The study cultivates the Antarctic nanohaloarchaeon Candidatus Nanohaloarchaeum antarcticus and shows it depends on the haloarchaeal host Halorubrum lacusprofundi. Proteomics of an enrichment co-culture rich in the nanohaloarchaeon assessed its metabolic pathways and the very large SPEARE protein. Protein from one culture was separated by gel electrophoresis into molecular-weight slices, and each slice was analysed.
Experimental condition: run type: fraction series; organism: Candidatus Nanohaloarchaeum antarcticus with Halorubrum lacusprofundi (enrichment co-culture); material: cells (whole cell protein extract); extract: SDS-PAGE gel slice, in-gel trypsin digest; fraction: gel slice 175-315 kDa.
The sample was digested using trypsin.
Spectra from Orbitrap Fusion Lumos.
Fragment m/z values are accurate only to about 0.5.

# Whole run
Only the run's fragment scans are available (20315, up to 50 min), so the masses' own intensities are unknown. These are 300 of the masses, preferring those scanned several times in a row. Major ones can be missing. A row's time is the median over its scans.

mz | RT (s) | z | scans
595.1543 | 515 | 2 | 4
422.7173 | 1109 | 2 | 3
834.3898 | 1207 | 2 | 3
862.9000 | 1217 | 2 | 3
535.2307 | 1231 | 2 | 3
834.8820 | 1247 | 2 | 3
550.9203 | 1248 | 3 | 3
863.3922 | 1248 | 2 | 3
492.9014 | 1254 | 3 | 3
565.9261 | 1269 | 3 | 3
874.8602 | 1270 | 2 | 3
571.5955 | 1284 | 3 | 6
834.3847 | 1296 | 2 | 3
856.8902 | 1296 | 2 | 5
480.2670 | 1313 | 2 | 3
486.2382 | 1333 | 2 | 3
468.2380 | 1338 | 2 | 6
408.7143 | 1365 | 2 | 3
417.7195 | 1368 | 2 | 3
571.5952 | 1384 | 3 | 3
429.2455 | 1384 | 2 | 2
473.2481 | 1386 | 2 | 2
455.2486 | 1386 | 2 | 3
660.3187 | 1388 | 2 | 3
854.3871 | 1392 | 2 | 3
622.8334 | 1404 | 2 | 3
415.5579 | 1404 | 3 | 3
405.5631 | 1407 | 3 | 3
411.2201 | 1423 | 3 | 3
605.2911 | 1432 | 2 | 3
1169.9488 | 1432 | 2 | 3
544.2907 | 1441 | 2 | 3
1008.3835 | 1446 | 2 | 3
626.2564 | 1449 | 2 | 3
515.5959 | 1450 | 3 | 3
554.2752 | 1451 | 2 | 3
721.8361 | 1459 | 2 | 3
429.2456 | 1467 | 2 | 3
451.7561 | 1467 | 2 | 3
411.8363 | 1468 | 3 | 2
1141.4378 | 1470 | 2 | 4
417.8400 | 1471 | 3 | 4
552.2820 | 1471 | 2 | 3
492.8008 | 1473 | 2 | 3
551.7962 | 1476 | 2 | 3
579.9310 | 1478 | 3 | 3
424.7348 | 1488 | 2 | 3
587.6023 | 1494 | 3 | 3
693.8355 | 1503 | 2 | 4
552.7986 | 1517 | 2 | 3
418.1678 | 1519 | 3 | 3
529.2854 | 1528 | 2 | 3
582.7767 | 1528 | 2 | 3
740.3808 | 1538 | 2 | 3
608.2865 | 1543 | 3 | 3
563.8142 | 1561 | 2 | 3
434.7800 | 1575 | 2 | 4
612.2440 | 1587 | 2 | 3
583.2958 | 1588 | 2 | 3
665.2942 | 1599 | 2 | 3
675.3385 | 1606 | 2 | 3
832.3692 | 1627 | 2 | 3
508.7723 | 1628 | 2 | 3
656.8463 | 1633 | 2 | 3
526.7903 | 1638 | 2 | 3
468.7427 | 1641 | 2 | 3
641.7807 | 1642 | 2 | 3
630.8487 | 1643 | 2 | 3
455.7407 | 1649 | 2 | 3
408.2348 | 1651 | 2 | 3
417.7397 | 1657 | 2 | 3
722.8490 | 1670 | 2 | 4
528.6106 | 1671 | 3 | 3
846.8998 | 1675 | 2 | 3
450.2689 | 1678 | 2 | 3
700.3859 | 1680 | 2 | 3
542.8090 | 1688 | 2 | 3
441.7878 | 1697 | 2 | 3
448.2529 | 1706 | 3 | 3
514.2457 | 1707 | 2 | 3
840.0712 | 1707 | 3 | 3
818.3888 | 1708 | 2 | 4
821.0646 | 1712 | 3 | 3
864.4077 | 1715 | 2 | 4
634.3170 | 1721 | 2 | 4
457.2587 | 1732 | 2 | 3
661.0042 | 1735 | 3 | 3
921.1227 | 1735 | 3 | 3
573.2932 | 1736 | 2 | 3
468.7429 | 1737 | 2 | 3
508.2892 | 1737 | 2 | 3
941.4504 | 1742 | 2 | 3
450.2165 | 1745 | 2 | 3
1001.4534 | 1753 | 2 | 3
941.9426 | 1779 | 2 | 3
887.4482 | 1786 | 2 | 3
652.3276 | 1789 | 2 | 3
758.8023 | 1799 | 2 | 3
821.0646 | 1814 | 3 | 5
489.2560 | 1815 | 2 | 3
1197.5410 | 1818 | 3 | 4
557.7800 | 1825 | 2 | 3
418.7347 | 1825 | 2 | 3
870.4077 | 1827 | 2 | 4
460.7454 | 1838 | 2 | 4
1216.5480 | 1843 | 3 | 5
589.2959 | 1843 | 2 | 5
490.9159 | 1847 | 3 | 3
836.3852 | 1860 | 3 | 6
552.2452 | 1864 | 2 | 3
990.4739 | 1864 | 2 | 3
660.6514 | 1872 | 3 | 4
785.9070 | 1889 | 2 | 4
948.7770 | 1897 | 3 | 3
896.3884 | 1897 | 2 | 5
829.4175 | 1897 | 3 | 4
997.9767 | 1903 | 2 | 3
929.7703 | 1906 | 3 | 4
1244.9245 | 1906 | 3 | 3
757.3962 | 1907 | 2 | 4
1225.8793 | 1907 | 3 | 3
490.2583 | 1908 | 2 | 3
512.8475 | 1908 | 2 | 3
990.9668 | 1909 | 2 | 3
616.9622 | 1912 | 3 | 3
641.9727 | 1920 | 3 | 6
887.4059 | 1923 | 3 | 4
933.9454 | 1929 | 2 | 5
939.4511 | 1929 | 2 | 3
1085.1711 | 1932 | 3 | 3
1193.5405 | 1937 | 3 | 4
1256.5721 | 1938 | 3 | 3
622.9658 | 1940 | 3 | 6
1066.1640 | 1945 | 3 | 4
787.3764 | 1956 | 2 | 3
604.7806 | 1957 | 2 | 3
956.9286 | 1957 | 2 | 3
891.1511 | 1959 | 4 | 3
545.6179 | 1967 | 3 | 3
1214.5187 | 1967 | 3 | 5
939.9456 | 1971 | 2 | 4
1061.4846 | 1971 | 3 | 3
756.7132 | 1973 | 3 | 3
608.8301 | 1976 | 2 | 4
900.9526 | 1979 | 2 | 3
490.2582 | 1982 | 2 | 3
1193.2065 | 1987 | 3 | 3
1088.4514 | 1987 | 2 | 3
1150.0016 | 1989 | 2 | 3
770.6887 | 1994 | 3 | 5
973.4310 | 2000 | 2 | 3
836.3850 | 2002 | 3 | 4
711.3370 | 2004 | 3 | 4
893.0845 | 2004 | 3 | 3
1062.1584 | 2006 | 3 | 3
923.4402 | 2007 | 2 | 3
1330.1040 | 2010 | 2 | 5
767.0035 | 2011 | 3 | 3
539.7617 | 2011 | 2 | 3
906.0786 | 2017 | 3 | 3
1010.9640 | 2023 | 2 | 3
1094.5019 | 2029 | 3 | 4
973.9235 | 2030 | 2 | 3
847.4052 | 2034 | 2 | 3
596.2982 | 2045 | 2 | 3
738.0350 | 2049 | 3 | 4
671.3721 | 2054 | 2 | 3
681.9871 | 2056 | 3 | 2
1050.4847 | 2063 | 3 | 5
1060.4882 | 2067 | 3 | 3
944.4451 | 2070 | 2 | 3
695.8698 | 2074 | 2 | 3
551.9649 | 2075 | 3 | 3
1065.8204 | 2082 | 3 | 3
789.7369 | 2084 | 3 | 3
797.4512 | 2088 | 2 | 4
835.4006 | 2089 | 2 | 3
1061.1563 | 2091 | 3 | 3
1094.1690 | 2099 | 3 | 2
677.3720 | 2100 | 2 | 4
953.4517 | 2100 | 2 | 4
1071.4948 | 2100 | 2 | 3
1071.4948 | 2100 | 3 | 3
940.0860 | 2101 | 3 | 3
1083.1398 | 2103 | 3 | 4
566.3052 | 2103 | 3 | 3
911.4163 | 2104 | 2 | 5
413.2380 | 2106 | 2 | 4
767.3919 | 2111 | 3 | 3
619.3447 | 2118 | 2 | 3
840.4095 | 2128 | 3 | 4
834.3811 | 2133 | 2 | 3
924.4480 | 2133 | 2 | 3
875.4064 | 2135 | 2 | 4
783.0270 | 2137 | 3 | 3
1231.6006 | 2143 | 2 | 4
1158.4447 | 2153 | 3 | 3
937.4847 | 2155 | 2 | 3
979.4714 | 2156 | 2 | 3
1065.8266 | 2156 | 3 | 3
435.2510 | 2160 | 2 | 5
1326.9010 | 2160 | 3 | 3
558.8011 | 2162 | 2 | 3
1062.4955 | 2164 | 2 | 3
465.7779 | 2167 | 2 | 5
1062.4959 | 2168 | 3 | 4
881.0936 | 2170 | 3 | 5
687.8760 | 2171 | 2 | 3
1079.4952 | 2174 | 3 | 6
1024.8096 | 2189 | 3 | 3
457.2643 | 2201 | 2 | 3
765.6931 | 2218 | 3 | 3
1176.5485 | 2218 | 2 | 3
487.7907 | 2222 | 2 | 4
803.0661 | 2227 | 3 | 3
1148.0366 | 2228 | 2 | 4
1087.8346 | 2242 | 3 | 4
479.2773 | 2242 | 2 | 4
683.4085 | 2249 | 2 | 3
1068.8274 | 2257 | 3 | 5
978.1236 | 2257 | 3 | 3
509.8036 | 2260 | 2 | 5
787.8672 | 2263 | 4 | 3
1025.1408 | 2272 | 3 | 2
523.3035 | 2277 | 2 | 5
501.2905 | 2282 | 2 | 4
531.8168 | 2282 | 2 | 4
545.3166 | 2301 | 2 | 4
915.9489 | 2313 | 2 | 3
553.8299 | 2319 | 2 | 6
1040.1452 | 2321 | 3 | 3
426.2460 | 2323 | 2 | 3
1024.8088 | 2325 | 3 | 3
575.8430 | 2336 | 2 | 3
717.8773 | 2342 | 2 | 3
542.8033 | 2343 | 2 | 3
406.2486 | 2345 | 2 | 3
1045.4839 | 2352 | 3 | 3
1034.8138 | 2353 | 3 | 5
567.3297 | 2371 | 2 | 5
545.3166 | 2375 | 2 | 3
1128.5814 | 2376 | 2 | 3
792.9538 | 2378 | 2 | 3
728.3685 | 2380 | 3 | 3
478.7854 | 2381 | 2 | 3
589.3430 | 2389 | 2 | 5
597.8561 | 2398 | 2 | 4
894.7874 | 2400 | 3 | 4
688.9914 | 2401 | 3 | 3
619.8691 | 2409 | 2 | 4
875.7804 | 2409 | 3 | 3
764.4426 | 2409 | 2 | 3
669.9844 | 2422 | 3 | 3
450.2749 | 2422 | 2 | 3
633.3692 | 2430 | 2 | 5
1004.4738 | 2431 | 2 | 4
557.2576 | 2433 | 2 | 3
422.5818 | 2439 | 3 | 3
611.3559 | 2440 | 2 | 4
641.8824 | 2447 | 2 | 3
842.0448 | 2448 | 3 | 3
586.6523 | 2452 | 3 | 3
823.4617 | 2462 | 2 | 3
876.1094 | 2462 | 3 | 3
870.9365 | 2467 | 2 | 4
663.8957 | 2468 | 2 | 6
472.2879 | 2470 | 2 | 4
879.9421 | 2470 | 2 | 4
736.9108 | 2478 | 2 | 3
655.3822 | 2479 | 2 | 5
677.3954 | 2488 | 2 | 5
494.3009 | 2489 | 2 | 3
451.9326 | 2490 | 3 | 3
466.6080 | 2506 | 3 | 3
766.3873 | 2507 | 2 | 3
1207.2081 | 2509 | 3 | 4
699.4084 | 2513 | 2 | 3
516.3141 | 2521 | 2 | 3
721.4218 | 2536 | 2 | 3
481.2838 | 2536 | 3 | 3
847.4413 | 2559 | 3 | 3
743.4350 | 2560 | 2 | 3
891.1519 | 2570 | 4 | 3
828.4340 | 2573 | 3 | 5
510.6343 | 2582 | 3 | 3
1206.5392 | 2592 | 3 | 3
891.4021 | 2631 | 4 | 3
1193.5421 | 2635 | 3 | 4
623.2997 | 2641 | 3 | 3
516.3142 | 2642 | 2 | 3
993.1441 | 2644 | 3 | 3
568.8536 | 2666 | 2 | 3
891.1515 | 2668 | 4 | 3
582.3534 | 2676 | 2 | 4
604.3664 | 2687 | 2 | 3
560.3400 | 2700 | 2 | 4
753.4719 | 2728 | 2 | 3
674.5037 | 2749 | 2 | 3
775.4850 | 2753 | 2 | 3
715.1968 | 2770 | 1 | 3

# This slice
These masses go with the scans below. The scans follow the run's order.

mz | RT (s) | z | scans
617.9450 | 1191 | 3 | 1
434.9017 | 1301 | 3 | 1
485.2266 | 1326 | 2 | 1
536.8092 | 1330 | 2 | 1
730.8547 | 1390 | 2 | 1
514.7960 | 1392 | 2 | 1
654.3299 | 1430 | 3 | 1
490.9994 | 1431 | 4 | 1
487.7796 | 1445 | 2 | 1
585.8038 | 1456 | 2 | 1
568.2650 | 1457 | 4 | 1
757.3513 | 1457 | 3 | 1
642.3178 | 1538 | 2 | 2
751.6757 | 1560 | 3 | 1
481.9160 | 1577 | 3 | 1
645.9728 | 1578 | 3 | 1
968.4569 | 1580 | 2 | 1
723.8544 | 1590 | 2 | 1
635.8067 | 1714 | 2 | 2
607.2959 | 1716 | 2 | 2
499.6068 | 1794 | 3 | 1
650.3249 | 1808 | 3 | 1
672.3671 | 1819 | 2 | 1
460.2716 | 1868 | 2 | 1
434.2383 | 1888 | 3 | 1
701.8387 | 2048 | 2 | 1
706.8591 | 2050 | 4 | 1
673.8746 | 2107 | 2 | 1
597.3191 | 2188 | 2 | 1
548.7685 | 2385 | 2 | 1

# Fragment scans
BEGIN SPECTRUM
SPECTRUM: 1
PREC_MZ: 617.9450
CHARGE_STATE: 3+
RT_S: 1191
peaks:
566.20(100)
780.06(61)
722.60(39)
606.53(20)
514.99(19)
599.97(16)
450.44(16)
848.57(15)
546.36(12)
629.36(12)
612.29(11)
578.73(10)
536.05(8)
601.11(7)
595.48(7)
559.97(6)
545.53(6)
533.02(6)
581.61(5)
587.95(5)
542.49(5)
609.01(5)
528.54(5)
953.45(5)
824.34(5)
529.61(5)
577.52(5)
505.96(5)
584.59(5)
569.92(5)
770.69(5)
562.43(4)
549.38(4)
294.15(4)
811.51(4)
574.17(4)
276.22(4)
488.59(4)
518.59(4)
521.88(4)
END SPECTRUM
Fragment matches: 450.44 y8++, 514.99 y9++, 629.36 y12++, 722.60 y14++, 780.06 y15++, 848.57 y16++, 566.20 y16+++, 294.15 b3, 595.48 b6, 824.34 b9, 953.45 b10, 811.51 y7-NH3, 276.22 b3-H2O, 612.29 precursor-H2O+++
Interpretation: GVHDGEGGDEAPSPSRER
Conf.: highly likely, 90%
Not ruled out: none close

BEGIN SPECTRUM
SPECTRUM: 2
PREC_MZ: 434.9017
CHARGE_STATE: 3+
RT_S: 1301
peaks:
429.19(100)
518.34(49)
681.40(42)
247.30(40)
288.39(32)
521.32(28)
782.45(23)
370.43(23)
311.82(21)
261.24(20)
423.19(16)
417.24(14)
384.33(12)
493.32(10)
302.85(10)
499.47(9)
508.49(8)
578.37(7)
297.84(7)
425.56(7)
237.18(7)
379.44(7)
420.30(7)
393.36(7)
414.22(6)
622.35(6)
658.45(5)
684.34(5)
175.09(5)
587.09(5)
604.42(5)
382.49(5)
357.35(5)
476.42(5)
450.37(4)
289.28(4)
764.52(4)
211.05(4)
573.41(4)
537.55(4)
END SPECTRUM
Fragment matches: 175.09 y1, 288.39 y2, 417.24 y3, 518.34 y4, 681.40 y5, 782.45 y6, 521.32 b5, 261.24 b5++, 622.35 b6, 311.82 b6++, 393.36 b7++, 604.42 b6-H2O, 302.85 b6-H2O++, 499.47 b9-H2O++, 493.32 a5, 384.33 b4 or b7-H2O++, 429.19 precursor-H2O+++
Interpretation: IRGGHTYTEIR
Conf.: almost certain, 99%
Not ruled out: none close

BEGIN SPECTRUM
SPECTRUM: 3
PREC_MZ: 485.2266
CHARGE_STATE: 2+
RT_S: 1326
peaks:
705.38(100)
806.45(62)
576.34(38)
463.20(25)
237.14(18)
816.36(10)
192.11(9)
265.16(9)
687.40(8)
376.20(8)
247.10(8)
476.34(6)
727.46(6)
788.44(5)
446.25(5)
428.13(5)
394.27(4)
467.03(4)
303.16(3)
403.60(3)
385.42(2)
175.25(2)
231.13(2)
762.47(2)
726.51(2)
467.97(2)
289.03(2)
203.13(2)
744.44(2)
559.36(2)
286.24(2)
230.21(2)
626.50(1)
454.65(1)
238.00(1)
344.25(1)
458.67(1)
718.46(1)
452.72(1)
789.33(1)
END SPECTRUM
Fragment matches: 175.25 y1, 303.16 y2, 463.20 y3, 576.34 y4, 705.38 y5, 806.45 y6, 265.16 b2, 394.27 b3, 446.25 y3-NH3, 687.40 y5-H2O, 788.44 y6-H2O, 247.10 b2-H2O, 376.20 b3-H2O, 237.14 a2, 476.34 precursor-H2O++
Interpretation: YTEIC(cam)QR
Conf.: almost certain, 99%
Not ruled out: none close

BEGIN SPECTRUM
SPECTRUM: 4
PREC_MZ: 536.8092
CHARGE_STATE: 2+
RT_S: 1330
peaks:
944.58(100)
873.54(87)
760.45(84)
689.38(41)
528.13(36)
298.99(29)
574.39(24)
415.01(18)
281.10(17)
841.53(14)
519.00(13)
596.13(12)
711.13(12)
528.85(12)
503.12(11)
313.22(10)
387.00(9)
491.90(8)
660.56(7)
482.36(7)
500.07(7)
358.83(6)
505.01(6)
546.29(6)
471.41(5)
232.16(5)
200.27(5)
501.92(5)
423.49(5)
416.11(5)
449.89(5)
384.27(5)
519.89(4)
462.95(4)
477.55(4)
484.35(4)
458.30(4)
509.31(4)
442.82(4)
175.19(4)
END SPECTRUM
Fragment matches: 175.19 y1, 574.39 y5, 689.38 y6, 760.45 y7, 873.54 y8, 944.58 y9, 200.27 b2, 313.22 b3, 384.27 b4, 482.36 b5-NH3, 471.41 a5, 528.13 precursor-H2O++
Interpretation: KAIADSAQIR
Conf.: almost certain, 99%
Not ruled out: none close

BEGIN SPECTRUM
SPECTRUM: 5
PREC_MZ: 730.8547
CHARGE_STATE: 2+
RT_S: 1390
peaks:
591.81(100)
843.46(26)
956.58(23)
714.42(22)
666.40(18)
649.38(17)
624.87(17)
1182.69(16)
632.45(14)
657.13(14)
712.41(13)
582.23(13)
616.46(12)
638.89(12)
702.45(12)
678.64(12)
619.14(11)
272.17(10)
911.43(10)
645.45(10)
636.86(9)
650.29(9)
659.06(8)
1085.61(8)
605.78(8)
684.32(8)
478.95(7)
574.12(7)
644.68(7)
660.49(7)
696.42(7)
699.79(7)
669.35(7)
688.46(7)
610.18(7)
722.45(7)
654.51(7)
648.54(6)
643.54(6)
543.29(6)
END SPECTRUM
Fragment matches: 272.17 y2, 714.42 y6, 843.46 y7, 956.58 y8, 478.95 y8++, 1085.61 y9, 543.29 y9++, 1182.69 y10, 591.81 y10++, 649.38 y11++, 696.42 y6-H2O
Interpretation: YDPEIEGKQEPR
Conf.: almost certain, 99%
Not ruled out: none close

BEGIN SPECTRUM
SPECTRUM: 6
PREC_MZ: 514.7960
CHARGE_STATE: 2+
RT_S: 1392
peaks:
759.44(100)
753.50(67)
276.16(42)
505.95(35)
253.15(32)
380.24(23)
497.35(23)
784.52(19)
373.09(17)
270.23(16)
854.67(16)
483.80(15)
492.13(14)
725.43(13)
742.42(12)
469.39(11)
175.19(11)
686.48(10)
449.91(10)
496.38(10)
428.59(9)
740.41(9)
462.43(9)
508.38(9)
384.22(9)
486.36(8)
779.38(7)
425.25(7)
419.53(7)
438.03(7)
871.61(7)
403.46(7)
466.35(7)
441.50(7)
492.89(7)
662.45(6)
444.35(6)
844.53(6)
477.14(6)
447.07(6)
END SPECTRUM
Fragment matches: 175.19 y1, 276.16 y2, 462.43 y4, 662.45 y6, 759.44 y7, 380.24 y7++, 270.23 b2, 753.50 b7, 854.67 b8, 444.35 y4-H2O, 742.42 y7-NH3, 253.15 b2-NH3, 505.95 precursor-H2O++
Interpretation: LRPSLGETR
Conf.: highly likely, 85%
Not ruled out: none close

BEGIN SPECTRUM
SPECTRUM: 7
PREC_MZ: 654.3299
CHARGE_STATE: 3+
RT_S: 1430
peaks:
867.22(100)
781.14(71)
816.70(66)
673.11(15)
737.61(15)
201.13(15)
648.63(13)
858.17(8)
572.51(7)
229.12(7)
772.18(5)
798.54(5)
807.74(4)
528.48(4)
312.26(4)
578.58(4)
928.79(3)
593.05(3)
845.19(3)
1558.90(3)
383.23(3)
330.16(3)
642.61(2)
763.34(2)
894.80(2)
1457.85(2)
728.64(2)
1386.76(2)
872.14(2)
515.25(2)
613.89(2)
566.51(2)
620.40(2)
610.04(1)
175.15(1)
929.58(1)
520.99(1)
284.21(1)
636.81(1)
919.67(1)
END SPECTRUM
Fragment matches: 175.15 y1, 798.54 y7, 528.48 y9++, 593.05 y10++, 673.11 y11++, 737.61 y12++, 781.14 y13++, 816.70 y14++, 867.22 y15++, 578.58 y15+++, 229.12 b2, 330.16 b3, 858.17 y15-H2O++, 312.26 b3-H2O, 383.23 b4-H2O, 201.13 a2, 648.63 precursor-H2O+++
Interpretation: DLTASEC(cam)ETRPSTPIKR
Conf.: almost certain, 99%
Not ruled out: none close

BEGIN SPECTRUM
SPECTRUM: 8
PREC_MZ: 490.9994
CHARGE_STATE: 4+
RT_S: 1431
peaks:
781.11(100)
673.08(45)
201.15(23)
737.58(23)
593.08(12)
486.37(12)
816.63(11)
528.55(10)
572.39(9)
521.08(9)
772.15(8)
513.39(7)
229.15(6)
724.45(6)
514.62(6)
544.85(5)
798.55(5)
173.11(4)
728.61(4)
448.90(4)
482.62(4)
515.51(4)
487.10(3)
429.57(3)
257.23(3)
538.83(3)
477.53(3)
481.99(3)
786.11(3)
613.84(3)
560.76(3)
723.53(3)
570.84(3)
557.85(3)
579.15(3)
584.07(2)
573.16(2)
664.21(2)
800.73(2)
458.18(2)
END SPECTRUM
Same neutral mass as scan 7, in a different charge state and at about the same time. Recurring here: scan 7's b2, y7, y9++, y10++, y11++, y12++, y13++ and y14++.
Fragment matches: 513.39 y4, 798.55 y7, 528.55 y9++, 593.08 y10++, 673.08 y11++, 737.58 y12++, 781.11 y13++, 521.08 y13+++, 816.63 y14++, 229.15 b2, 572.39 y15-H2O+++, 201.15 a2 or b4++
Interpretation: DLTASEC(cam)ETRPSTPIKR
Conf.: almost certain, 99%
Not ruled out: none close

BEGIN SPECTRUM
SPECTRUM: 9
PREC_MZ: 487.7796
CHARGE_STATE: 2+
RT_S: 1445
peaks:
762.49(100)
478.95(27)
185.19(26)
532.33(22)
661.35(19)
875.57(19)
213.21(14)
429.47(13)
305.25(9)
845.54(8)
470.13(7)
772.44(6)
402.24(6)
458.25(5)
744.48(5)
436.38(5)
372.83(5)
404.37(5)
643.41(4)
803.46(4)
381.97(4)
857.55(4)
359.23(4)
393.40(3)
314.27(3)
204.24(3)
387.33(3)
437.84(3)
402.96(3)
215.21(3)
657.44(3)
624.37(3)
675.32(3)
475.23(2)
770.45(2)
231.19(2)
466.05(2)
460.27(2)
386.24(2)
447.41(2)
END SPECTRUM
Fragment matches: 204.24 y2, 305.25 y3, 404.37 y4, 532.33 y6, 661.35 y7, 762.49 y8, 875.57 y9, 213.21 b2, 314.27 b3, 387.33 y4-NH3, 458.25 y5-NH3, 643.41 y7-H2O, 744.48 y8-H2O, 857.55 y9-H2O, 429.47 y9-H2O++, 185.19 a2, 478.95 precursor-H2O++
Interpretation: VLTEGAVTGK
Conf.: almost certain, 99%
Not ruled out: none close

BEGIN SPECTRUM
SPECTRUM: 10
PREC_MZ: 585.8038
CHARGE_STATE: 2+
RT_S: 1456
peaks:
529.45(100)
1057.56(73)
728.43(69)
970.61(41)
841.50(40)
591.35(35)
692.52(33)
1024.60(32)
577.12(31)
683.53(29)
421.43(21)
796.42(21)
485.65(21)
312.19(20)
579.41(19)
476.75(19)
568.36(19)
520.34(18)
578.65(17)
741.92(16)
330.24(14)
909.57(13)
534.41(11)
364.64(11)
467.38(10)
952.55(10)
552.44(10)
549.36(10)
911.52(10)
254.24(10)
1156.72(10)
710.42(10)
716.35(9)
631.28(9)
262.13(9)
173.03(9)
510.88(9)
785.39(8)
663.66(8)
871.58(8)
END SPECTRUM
Fragment matches: 262.13 y2, 591.35 y5, 728.43 y6, 841.50 y7, 421.43 y7++, 970.61 y8, 1057.56 y9, 529.45 y9++, 330.24 b3, 796.42 b7, 909.57 b8, 1024.60 b9, 710.42 y6-H2O, 952.55 y8-H2O, 520.34 y9-H2O++, 312.19 b3-H2O, 577.12 precursor-H2O++
Interpretation: ISELHSELDK
Conf.: almost certain, 99%
Not ruled out: none close

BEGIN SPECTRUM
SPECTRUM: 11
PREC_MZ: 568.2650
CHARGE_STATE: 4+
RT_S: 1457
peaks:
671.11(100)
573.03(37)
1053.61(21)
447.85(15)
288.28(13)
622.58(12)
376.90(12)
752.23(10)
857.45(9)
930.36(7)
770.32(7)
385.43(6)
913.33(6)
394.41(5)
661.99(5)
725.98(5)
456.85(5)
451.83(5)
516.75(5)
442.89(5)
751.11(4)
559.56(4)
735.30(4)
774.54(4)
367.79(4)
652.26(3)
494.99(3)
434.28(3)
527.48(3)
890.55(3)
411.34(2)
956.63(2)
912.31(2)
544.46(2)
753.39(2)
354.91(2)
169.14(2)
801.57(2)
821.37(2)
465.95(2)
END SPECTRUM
Fragment matches: 288.28 y2, 544.46 y9++, 573.03 y10++, 622.58 y11++, 671.11 y12++, 447.85 y12+++, 751.11 y13++, 801.57 y14++, 770.32 b6, 930.36 b7, 652.26 b5-NH3, 752.23 b6-H2O, 912.31 b7-H2O, 913.33 b7-NH3
Interpretation: QC(cam)HENTC(cam)PVGVATQREDLR
Conf.: highly likely, 90%
Not ruled out: none close

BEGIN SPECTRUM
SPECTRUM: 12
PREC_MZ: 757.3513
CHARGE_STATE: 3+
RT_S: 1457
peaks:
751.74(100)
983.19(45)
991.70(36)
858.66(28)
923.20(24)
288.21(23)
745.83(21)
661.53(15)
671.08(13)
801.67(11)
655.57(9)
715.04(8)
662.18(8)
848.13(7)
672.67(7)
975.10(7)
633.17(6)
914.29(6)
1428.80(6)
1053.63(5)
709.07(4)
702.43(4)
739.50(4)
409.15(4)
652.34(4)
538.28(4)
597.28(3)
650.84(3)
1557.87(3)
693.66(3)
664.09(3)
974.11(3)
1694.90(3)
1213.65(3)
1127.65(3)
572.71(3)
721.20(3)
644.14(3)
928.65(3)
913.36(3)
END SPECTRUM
Same neutral mass as scan 11, in a different charge state and at about the same time. Recurring here: that scan's y2, y12++ and y14++.
Fragment matches: 288.21 y2, 671.08 y12++, 801.67 y14++, 858.66 y15++, 923.20 y16++, 991.70 y17++, 661.53 y17+++, 715.04 y18+++, 1127.65 y10-NH3, 538.28 b4-NH3, 652.34 b5-NH3, 913.36 b7-NH3, 655.57 y17-H2O+++ or b17-H2O+++, 983.19 b17-H2O++ or y17-NH3++, 751.74 precursor-H2O+++
Interpretation: QC(cam)HENTC(cam)PVGVATQREDLR
Conf.: highly likely, 90%
Not ruled out: none close

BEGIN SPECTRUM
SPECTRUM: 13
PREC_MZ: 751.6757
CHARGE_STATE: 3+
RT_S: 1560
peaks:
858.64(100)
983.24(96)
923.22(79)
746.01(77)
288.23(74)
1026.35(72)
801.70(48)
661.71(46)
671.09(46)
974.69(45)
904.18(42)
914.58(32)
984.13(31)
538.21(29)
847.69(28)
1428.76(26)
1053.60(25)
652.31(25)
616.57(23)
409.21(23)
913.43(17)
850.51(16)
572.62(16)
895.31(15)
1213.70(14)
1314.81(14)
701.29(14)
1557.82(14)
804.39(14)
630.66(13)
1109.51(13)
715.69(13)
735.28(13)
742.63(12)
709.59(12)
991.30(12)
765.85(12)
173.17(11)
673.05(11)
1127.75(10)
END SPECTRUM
Against scan 11, this peptide measures about 17.03 Da lighter. Shared peaks include that scan's y2, y12++ and y14++. Moved by the same mass: scan 11's b7 to 913.43.
Fragment matches: 288.23 y2, 671.09 y12++, 801.70 y14++, 858.64 y15++, 923.22 y16++, 661.71 y17+++, 409.21 b3, 538.21 b4, 652.31 b5, 913.43 b7, 1109.51 b9, 1127.75 y10-NH3, 735.28 b6-H2O, 895.31 b7-H2O, 974.69 b17-H2O++, 572.62 y10++ or y15+++, 746.01 precursor-H2O+++
Interpretation: (pyro)-QC(cam)HENTC(cam)PVGVATQREDLR
Conf.: highly likely, 90%
Not ruled out: none close

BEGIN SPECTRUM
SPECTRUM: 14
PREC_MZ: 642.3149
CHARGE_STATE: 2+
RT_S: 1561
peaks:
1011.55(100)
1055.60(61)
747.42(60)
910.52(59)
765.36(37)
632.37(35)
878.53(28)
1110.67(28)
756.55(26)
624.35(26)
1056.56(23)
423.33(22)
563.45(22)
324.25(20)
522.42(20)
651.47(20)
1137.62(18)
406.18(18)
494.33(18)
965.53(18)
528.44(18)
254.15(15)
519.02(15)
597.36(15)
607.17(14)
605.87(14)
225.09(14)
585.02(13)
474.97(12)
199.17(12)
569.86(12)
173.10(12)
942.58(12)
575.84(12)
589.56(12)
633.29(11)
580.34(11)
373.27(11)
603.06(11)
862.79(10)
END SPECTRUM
Fragment matches: 406.18 y4, 225.09 b2, 324.25 b3, 423.33 b4, 522.42 b5, 651.47 b6, 765.36 b7, 878.53 b8, 965.53 b9, 1137.62 b11, 747.42 b7-H2O, 494.33 a5
Interpretation: SHVVVENLSGDQ
Conf.: almost certain, 99%
Not ruled out: none close

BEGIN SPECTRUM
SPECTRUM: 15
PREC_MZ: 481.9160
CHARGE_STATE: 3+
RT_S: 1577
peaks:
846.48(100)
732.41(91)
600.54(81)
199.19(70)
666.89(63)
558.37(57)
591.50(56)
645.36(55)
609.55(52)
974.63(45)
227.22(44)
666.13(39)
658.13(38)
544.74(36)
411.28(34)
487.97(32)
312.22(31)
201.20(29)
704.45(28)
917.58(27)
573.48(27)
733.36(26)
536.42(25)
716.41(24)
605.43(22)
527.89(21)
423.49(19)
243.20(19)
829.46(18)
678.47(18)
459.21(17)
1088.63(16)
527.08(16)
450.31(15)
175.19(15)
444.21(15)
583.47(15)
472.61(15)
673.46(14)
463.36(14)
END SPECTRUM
Fragment matches: 175.19 y1, 312.22 y2, 411.28 y3, 558.37 y4, 645.36 y5, 732.41 y6, 846.48 y7, 917.58 y8, 459.21 y8++, 974.63 y9, 487.97 y9++, 1088.63 y10, 544.74 y10++, 609.55 y11++, 666.13 y12++, 227.22 b2, 829.46 y7-NH3, 450.31 y8-H2O++, 199.19 a2, 444.21 b9++ or y12+++, 733.36 y6 isotope
Interpretation: LLENGANSSFVHR
Conf.: almost certain, 99%
Not ruled out: none close

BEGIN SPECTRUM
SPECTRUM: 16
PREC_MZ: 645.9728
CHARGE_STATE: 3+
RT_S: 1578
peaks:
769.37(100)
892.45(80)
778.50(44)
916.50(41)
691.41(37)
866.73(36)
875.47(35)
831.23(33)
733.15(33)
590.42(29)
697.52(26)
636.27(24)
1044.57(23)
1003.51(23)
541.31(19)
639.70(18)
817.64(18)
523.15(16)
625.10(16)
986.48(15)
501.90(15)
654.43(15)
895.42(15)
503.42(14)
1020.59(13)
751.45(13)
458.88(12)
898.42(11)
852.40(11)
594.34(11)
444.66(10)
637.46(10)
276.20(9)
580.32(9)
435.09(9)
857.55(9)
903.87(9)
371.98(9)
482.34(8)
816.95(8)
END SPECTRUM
Fragment matches: 503.42 y5, 590.42 y6, 691.41 y7, 778.50 y8, 892.45 y9, 1020.59 y10, 541.31 b6, 654.43 b7, 769.37 b8, 916.50 b9, 458.88 b9++, 1044.57 b10, 523.15 b10++, 895.42 b18++, 1003.51 y10-NH3, 501.90 y10-H2O++, 751.45 b8-H2O
Interpretation: GSHSATLDFQNSTSGEVAK
Conf.: almost certain, 99%
Not ruled out: none close

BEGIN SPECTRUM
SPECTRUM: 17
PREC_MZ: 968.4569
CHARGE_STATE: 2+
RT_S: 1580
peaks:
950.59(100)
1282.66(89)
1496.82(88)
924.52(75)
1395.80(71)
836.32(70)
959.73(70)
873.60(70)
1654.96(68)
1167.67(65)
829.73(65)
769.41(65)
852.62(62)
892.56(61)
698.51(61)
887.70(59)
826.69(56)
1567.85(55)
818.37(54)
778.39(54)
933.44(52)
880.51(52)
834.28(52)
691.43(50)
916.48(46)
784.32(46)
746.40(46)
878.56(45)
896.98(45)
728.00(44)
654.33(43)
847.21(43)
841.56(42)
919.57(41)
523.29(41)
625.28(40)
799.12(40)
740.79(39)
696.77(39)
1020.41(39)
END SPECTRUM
Same neutral mass as scan 16, in a different charge state and at about the same time. Shared peaks include that scan's b7, b8, b9, y7, y8, y9 and y10.
Fragment matches: 691.43 y7, 778.39 y8, 892.56 y9, 1020.41 y10, 1167.67 y11, 1282.66 y12, 1395.80 y13, 698.51 y13++, 1496.82 y14, 1567.85 y15, 1654.96 y16, 654.33 b7, 769.41 b8, 916.48 b9, 523.29 b6-H2O, 959.73 precursor-H2O++
Interpretation: GSHSATLDFQNSTSGEVAK
Conf.: almost certain, 99%
Not ruled out: none close

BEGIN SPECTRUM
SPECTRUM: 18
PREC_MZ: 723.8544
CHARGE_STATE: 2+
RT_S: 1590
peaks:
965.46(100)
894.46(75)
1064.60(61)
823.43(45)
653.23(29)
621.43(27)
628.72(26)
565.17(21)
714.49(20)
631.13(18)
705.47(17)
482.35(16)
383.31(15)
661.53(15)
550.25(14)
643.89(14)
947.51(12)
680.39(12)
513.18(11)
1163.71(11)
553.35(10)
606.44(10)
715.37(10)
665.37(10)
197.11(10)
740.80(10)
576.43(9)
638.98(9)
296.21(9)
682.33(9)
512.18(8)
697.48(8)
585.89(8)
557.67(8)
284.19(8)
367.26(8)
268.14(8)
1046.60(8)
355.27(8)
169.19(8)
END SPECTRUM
Fragment matches: 550.25 y5, 621.43 y6, 823.43 y8, 894.46 y9, 965.46 y10, 1064.60 y11, 1163.71 y12, 631.13 y13++, 284.19 b3, 383.31 b4, 482.35 b5, 553.35 b6, 947.51 y10-H2O, 1046.60 y11-H2O, 169.19 b2-H2O, 606.44 b7-H2O, 355.27 a4, 697.48 a8
Interpretation: DAPVVAATTAAC(cam)GSR
Conf.: almost certain, 99%
Not ruled out: none close

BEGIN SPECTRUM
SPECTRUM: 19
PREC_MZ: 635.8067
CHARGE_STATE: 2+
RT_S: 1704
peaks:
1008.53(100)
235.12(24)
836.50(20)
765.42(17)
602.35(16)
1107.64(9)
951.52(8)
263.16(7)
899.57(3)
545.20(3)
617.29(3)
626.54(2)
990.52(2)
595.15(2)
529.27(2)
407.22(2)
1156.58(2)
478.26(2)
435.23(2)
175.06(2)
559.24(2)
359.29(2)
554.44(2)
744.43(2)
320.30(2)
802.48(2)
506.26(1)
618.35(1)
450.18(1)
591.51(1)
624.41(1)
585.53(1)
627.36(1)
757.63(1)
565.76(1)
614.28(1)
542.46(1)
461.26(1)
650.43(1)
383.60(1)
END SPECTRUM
Fragment matches: 359.29 y3, 545.20 y4, 602.35 y5, 765.42 y6, 836.50 y7, 951.52 y8, 1008.53 y9, 1107.64 y10, 263.16 b2, 506.26 b5, 990.52 y9-H2O, 235.12 a2, 407.22 a4
Interpretation: YVGDAYGE(cam)LAR
Conf.: more likely than not, 75%
Not ruled out: none close

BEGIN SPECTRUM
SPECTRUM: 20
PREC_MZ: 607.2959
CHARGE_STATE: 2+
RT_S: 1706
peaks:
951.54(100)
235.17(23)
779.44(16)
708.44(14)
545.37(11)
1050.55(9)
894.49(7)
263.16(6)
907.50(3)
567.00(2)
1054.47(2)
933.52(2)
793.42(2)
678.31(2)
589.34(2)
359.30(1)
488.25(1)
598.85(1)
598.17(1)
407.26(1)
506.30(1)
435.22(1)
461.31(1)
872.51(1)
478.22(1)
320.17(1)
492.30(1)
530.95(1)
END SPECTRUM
Fragment matches: 359.30 y3, 545.37 y5, 708.44 y6, 779.44 y7, 894.49 y8, 951.54 y9, 1050.55 y10, 263.16 b2, 320.17 b3, 435.22 b4, 506.30 b5, 933.52 y9-H2O, 235.17 a2
Interpretation: YVGDAYGELAR
Conf.: almost certain, 99%
Not ruled out: none close

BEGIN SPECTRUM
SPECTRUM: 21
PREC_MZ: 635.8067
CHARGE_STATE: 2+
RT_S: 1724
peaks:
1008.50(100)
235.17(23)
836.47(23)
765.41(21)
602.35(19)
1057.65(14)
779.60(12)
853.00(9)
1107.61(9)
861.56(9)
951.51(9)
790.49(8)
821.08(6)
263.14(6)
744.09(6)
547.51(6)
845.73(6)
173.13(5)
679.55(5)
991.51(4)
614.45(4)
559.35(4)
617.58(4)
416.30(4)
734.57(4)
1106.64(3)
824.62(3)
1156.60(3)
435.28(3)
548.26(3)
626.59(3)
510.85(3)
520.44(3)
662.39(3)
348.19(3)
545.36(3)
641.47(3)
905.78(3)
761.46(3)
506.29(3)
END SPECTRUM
Fragment matches: 545.36 y4, 602.35 y5, 765.41 y6, 836.47 y7, 951.51 y8, 1008.50 y9, 1107.61 y10, 263.14 b2, 435.28 b4, 506.29 b5, 991.51 y9-NH3, 235.17 a2
Interpretation: YVGDAYGE(cam)LAR
Conf.: about even, 45%
Not ruled out: none close

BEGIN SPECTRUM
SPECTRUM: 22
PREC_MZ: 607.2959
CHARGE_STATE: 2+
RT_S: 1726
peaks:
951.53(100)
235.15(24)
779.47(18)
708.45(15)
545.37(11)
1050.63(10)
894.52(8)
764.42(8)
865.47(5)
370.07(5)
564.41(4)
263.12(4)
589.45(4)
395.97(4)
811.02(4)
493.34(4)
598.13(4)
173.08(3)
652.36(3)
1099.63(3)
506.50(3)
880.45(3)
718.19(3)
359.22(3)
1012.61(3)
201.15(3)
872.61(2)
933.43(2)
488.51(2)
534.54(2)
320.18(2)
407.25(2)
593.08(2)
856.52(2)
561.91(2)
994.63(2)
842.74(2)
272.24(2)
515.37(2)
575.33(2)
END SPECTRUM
Same precursor as scan 20 and at about the same time. The peaks in common include that scan's b3, y3, y5, y6, y7, y8, y9 and y10.
Fragment matches: 359.22 y3, 545.37 y5, 708.45 y6, 779.47 y7, 894.52 y8, 951.53 y9, 1050.63 y10, 263.12 b2, 320.18 b3, 933.43 y9-H2O, 652.36 b6-NH3, 235.15 a2
Interpretation: YVGDAYGELAR
Conf.: almost certain, 99%
Not ruled out: none close

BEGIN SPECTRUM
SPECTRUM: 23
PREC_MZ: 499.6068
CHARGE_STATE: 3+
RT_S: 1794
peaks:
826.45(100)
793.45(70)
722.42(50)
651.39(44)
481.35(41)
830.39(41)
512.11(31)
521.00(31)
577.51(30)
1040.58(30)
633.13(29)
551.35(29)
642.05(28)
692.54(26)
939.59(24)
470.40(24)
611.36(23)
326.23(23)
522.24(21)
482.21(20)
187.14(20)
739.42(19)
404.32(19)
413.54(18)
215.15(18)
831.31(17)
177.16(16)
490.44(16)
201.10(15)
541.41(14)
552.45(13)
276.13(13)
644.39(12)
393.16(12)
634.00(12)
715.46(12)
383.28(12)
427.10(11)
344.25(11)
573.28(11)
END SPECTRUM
Fragment matches: 383.28 y3, 611.36 y5, 739.42 y6, 826.45 y7, 939.59 y8, 470.40 y8++, 1040.58 y9, 521.00 y9++, 577.51 y10++, 642.05 y11++, 692.54 y12++, 215.15 b2, 344.25 b3, 722.42 y6-NH3, 326.23 b3-H2O, 187.14 a2
Interpretation: LTELTISQVEHAR
Conf.: almost certain, 99%
Not ruled out: none close

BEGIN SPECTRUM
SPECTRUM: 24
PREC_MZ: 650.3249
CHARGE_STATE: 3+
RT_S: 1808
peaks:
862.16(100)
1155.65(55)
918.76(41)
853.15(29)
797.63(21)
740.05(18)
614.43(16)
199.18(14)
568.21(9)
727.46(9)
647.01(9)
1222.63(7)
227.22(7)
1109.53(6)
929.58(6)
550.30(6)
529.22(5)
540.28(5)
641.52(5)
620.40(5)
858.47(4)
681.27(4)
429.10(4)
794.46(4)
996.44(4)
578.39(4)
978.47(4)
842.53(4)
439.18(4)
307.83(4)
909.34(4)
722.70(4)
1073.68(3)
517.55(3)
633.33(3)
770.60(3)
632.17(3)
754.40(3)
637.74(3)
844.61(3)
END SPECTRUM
Fragment matches: 614.43 y5, 307.83 y5++, 727.46 y6, 842.53 y7, 929.58 y8, 1155.65 y10, 578.39 y10++, 647.01 y11++, 740.05 y13++, 797.63 y14++, 862.16 y15++, 918.76 y16++, 227.22 b2, 794.46 b7, 1222.63 b11, 853.15 y15-H2O++, 199.18 a2
Interpretation: LLEDGEHPESDLPTLQR
Conf.: almost certain, 99%
Not ruled out: none close

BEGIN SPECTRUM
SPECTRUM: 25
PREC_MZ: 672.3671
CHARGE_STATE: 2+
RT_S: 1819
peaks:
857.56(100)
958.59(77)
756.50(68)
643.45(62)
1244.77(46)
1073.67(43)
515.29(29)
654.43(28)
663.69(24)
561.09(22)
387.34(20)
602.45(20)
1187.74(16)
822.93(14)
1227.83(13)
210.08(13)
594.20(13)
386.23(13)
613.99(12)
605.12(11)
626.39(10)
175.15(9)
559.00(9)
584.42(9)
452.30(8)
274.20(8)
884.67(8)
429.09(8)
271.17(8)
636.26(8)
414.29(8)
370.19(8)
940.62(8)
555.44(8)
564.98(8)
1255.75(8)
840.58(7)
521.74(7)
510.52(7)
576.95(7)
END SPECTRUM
Fragment matches: 175.15 y1, 274.20 y2, 387.34 y3, 515.29 y4, 643.45 y5, 756.50 y6, 857.56 y7, 958.59 y8, 1073.67 y9, 1187.74 y11, 271.17 b3, 386.23 b4, 626.39 y5-NH3, 840.58 y7-NH3, 940.62 y8-H2O, 663.69 precursor-H2O++
Interpretation: (cam)-VGGDTTLQQIVR
Conf.: about even, 60%
Not ruled out: VGGD(cam)TTLQQIVR (less likely, 10%)
Positional isomers that this scan does not fully resolve.

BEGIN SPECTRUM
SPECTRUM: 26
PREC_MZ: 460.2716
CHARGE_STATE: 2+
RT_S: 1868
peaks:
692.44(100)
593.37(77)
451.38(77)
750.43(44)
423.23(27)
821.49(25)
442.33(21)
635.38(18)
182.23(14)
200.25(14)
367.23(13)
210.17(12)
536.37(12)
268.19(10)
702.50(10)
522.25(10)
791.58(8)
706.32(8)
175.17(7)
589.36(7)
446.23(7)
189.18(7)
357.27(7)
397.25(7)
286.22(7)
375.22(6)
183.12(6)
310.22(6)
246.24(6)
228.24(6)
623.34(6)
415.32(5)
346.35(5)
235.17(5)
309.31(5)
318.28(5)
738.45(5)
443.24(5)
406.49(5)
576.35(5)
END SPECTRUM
Fragment matches: 175.17 y1, 423.23 y3, 536.37 y4, 593.37 y5, 692.44 y6, 791.58 y7, 228.24 b2, 576.35 y5-NH3, 210.17 b2-H2O, 309.31 b3-H2O, 310.22 b3-NH3, 367.23 b4-NH3, 200.25 a2, 451.38 precursor-H2O++
Interpretation: QVVGIFTR
Conf.: highly likely, 95%
Not ruled out: none close

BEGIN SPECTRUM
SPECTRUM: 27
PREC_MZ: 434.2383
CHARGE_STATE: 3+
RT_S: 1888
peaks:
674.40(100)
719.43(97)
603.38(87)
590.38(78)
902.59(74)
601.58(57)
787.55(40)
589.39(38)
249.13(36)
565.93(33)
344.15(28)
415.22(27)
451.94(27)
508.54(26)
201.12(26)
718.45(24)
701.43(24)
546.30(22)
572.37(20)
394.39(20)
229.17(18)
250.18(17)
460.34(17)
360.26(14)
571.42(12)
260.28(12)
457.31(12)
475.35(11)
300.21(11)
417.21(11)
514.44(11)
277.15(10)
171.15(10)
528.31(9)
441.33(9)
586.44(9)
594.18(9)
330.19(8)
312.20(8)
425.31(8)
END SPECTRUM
Fragment matches: 360.26 y3, 546.30 y4, 603.38 y5, 674.40 y6, 787.55 y7, 394.39 y7++, 902.59 y8, 451.94 y8++, 508.54 y9++, 565.93 y10++, 601.58 y11++, 171.15 b2, 528.31 y4-H2O
Interpretation: VADIDLAGWGRK
Conf.: almost certain, 99%
Not ruled out: none close

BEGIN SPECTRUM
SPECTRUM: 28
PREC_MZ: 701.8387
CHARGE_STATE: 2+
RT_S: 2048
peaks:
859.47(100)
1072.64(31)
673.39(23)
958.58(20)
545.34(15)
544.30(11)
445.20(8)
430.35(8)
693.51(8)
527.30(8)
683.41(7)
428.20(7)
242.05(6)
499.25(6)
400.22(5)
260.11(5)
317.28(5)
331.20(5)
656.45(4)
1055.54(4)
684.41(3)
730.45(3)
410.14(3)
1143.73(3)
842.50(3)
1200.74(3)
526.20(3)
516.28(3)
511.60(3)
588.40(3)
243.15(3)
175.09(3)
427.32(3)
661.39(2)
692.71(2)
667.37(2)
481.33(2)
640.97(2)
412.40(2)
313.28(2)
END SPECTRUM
Fragment matches: 317.28 y3, 430.35 y4, 545.34 y5, 673.39 y6, 859.47 y7, 958.58 y8, 1072.64 y9, 1143.73 y10, 1200.74 y11, 260.11 b3, 331.20 b4, 445.20 b5, 544.30 b6, 730.45 b7, 412.40 y4-H2O, 656.45 y6-NH3, 842.50 y7-NH3, 1055.54 y9-NH3, 242.05 b3-H2O, 313.28 b4-H2O, 427.32 b5-H2O, 428.20 b5-NH3, 526.20 b6-H2O, 516.28 a6
Interpretation: DSGANVWQDIAAR
Conf.: almost certain, 99%
Not ruled out: none close

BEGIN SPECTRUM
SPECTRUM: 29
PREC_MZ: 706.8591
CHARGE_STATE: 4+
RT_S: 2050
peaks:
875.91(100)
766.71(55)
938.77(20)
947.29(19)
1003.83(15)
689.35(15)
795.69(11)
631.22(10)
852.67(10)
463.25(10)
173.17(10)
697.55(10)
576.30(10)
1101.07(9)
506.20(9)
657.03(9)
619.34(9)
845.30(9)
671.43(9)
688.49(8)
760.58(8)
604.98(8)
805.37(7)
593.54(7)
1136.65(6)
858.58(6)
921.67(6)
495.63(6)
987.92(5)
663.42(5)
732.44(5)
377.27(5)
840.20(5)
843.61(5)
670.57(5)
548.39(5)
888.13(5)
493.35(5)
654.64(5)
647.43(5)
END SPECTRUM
Fragment matches: 377.27 y3, 506.20 y4, 619.34 y5, 732.44 y6, 795.69 y15++, 852.67 y16++, 888.13 y17++, 938.77 y18++, 987.92 y19++, 1101.07 y21++, 766.71 y22+++, 875.91 y25+++, 173.17 a2
Interpretation: TVPDDPPKVTAIAGDRDASADLLEAMR
Conf.: almost certain, 99%
Not ruled out: none close

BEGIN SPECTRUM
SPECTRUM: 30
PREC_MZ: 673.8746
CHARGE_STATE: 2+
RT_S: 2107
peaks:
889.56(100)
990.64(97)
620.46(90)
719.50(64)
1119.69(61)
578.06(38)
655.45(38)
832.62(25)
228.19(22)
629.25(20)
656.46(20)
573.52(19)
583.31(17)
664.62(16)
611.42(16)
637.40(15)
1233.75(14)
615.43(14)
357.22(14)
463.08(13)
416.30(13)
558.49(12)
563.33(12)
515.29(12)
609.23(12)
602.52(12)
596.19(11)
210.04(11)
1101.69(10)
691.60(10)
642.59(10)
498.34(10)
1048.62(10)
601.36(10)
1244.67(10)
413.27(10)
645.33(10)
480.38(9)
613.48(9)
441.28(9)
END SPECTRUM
Fragment matches: 416.30 y4, 563.33 y5, 620.46 y6, 719.50 y7, 832.62 y8, 889.56 y9, 990.64 y10, 1119.69 y11, 1233.75 y12, 228.19 b2, 357.22 b3, 515.29 b5, 1101.69 b11, 441.28 b4-NH3, 498.34 b5-NH3, 611.42 b6-NH3
Interpretation: LNETGLVGFVAAR
Conf.: almost certain, 99%
Not ruled out: none close

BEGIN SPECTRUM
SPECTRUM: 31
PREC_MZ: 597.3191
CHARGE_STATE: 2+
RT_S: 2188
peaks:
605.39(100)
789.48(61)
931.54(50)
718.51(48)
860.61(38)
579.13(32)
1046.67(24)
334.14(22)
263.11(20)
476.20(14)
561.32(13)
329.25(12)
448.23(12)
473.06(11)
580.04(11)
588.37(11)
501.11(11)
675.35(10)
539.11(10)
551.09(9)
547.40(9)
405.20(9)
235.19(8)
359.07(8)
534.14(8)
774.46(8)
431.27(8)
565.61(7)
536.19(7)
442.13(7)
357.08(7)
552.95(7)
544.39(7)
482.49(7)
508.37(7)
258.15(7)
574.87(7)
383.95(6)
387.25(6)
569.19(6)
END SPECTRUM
Fragment matches: 508.37 y4, 605.39 y5, 718.51 y6, 789.48 y7, 860.61 y8, 931.54 y9, 1046.67 y10, 263.11 b2, 334.14 b3, 405.20 b4, 476.20 b5, 387.25 b4-H2O, 235.19 a2, 448.23 a5, 561.32 a6
Interpretation: FDAAALPFSVR
Conf.: almost certain, 99%
Not ruled out: none close

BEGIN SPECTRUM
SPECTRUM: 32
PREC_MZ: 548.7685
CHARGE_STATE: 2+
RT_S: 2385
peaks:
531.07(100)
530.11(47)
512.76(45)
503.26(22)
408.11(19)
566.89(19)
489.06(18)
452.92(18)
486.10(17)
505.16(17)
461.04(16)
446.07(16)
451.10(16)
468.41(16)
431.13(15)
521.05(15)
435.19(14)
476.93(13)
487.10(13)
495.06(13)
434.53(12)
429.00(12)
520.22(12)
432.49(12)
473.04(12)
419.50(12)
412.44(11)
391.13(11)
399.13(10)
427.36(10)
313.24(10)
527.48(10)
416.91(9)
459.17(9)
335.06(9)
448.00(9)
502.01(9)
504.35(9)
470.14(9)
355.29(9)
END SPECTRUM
Fragment matches: no assignments
Interpretation: unknown

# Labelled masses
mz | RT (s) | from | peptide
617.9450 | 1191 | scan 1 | GVHDGEGGDEAPSPSRER
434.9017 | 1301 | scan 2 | IRGGHTYTEIR
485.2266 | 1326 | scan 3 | YTEIC(cam)QR
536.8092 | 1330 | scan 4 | KAIADSAQIR
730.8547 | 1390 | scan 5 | YDPEIEGKQEPR
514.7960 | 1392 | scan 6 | LRPSLGETR
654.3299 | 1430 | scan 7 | DLTASEC(cam)ETRPSTPIKR
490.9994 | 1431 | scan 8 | DLTASEC(cam)ETRPSTPIKR
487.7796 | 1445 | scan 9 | VLTEGAVTGK
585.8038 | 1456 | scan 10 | ISELHSELDK
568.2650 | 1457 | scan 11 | QC(cam)HENTC(cam)PVGVATQREDLR
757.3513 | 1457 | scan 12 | QC(cam)HENTC(cam)PVGVATQREDLR
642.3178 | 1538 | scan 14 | SHVVVENLSGDQ
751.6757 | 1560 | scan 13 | (pyro)-QC(cam)HENTC(cam)PVGVATQREDLR
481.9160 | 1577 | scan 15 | LLENGANSSFVHR
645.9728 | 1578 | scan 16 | GSHSATLDFQNSTSGEVAK
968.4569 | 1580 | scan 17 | GSHSATLDFQNSTSGEVAK
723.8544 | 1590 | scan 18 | DAPVVAATTAAC(cam)GSR
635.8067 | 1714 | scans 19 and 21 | YVGDAYGE(cam)LAR (uncertain)
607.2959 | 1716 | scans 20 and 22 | YVGDAYGELAR
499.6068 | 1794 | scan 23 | LTELTISQVEHAR
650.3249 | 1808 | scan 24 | LLEDGEHPESDLPTLQR
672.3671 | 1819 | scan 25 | (cam)-VGGDTTLQQIVR (uncertain)
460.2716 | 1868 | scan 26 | QVVGIFTR
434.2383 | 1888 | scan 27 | VADIDLAGWGRK
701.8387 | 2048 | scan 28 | DSGANVWQDIAAR
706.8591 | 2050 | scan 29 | TVPDDPPKVTAIAGDRDASADLLEAMR
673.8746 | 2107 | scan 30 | LNETGLVGFVAAR
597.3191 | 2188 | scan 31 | FDAAALPFSVR
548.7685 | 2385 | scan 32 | unassigned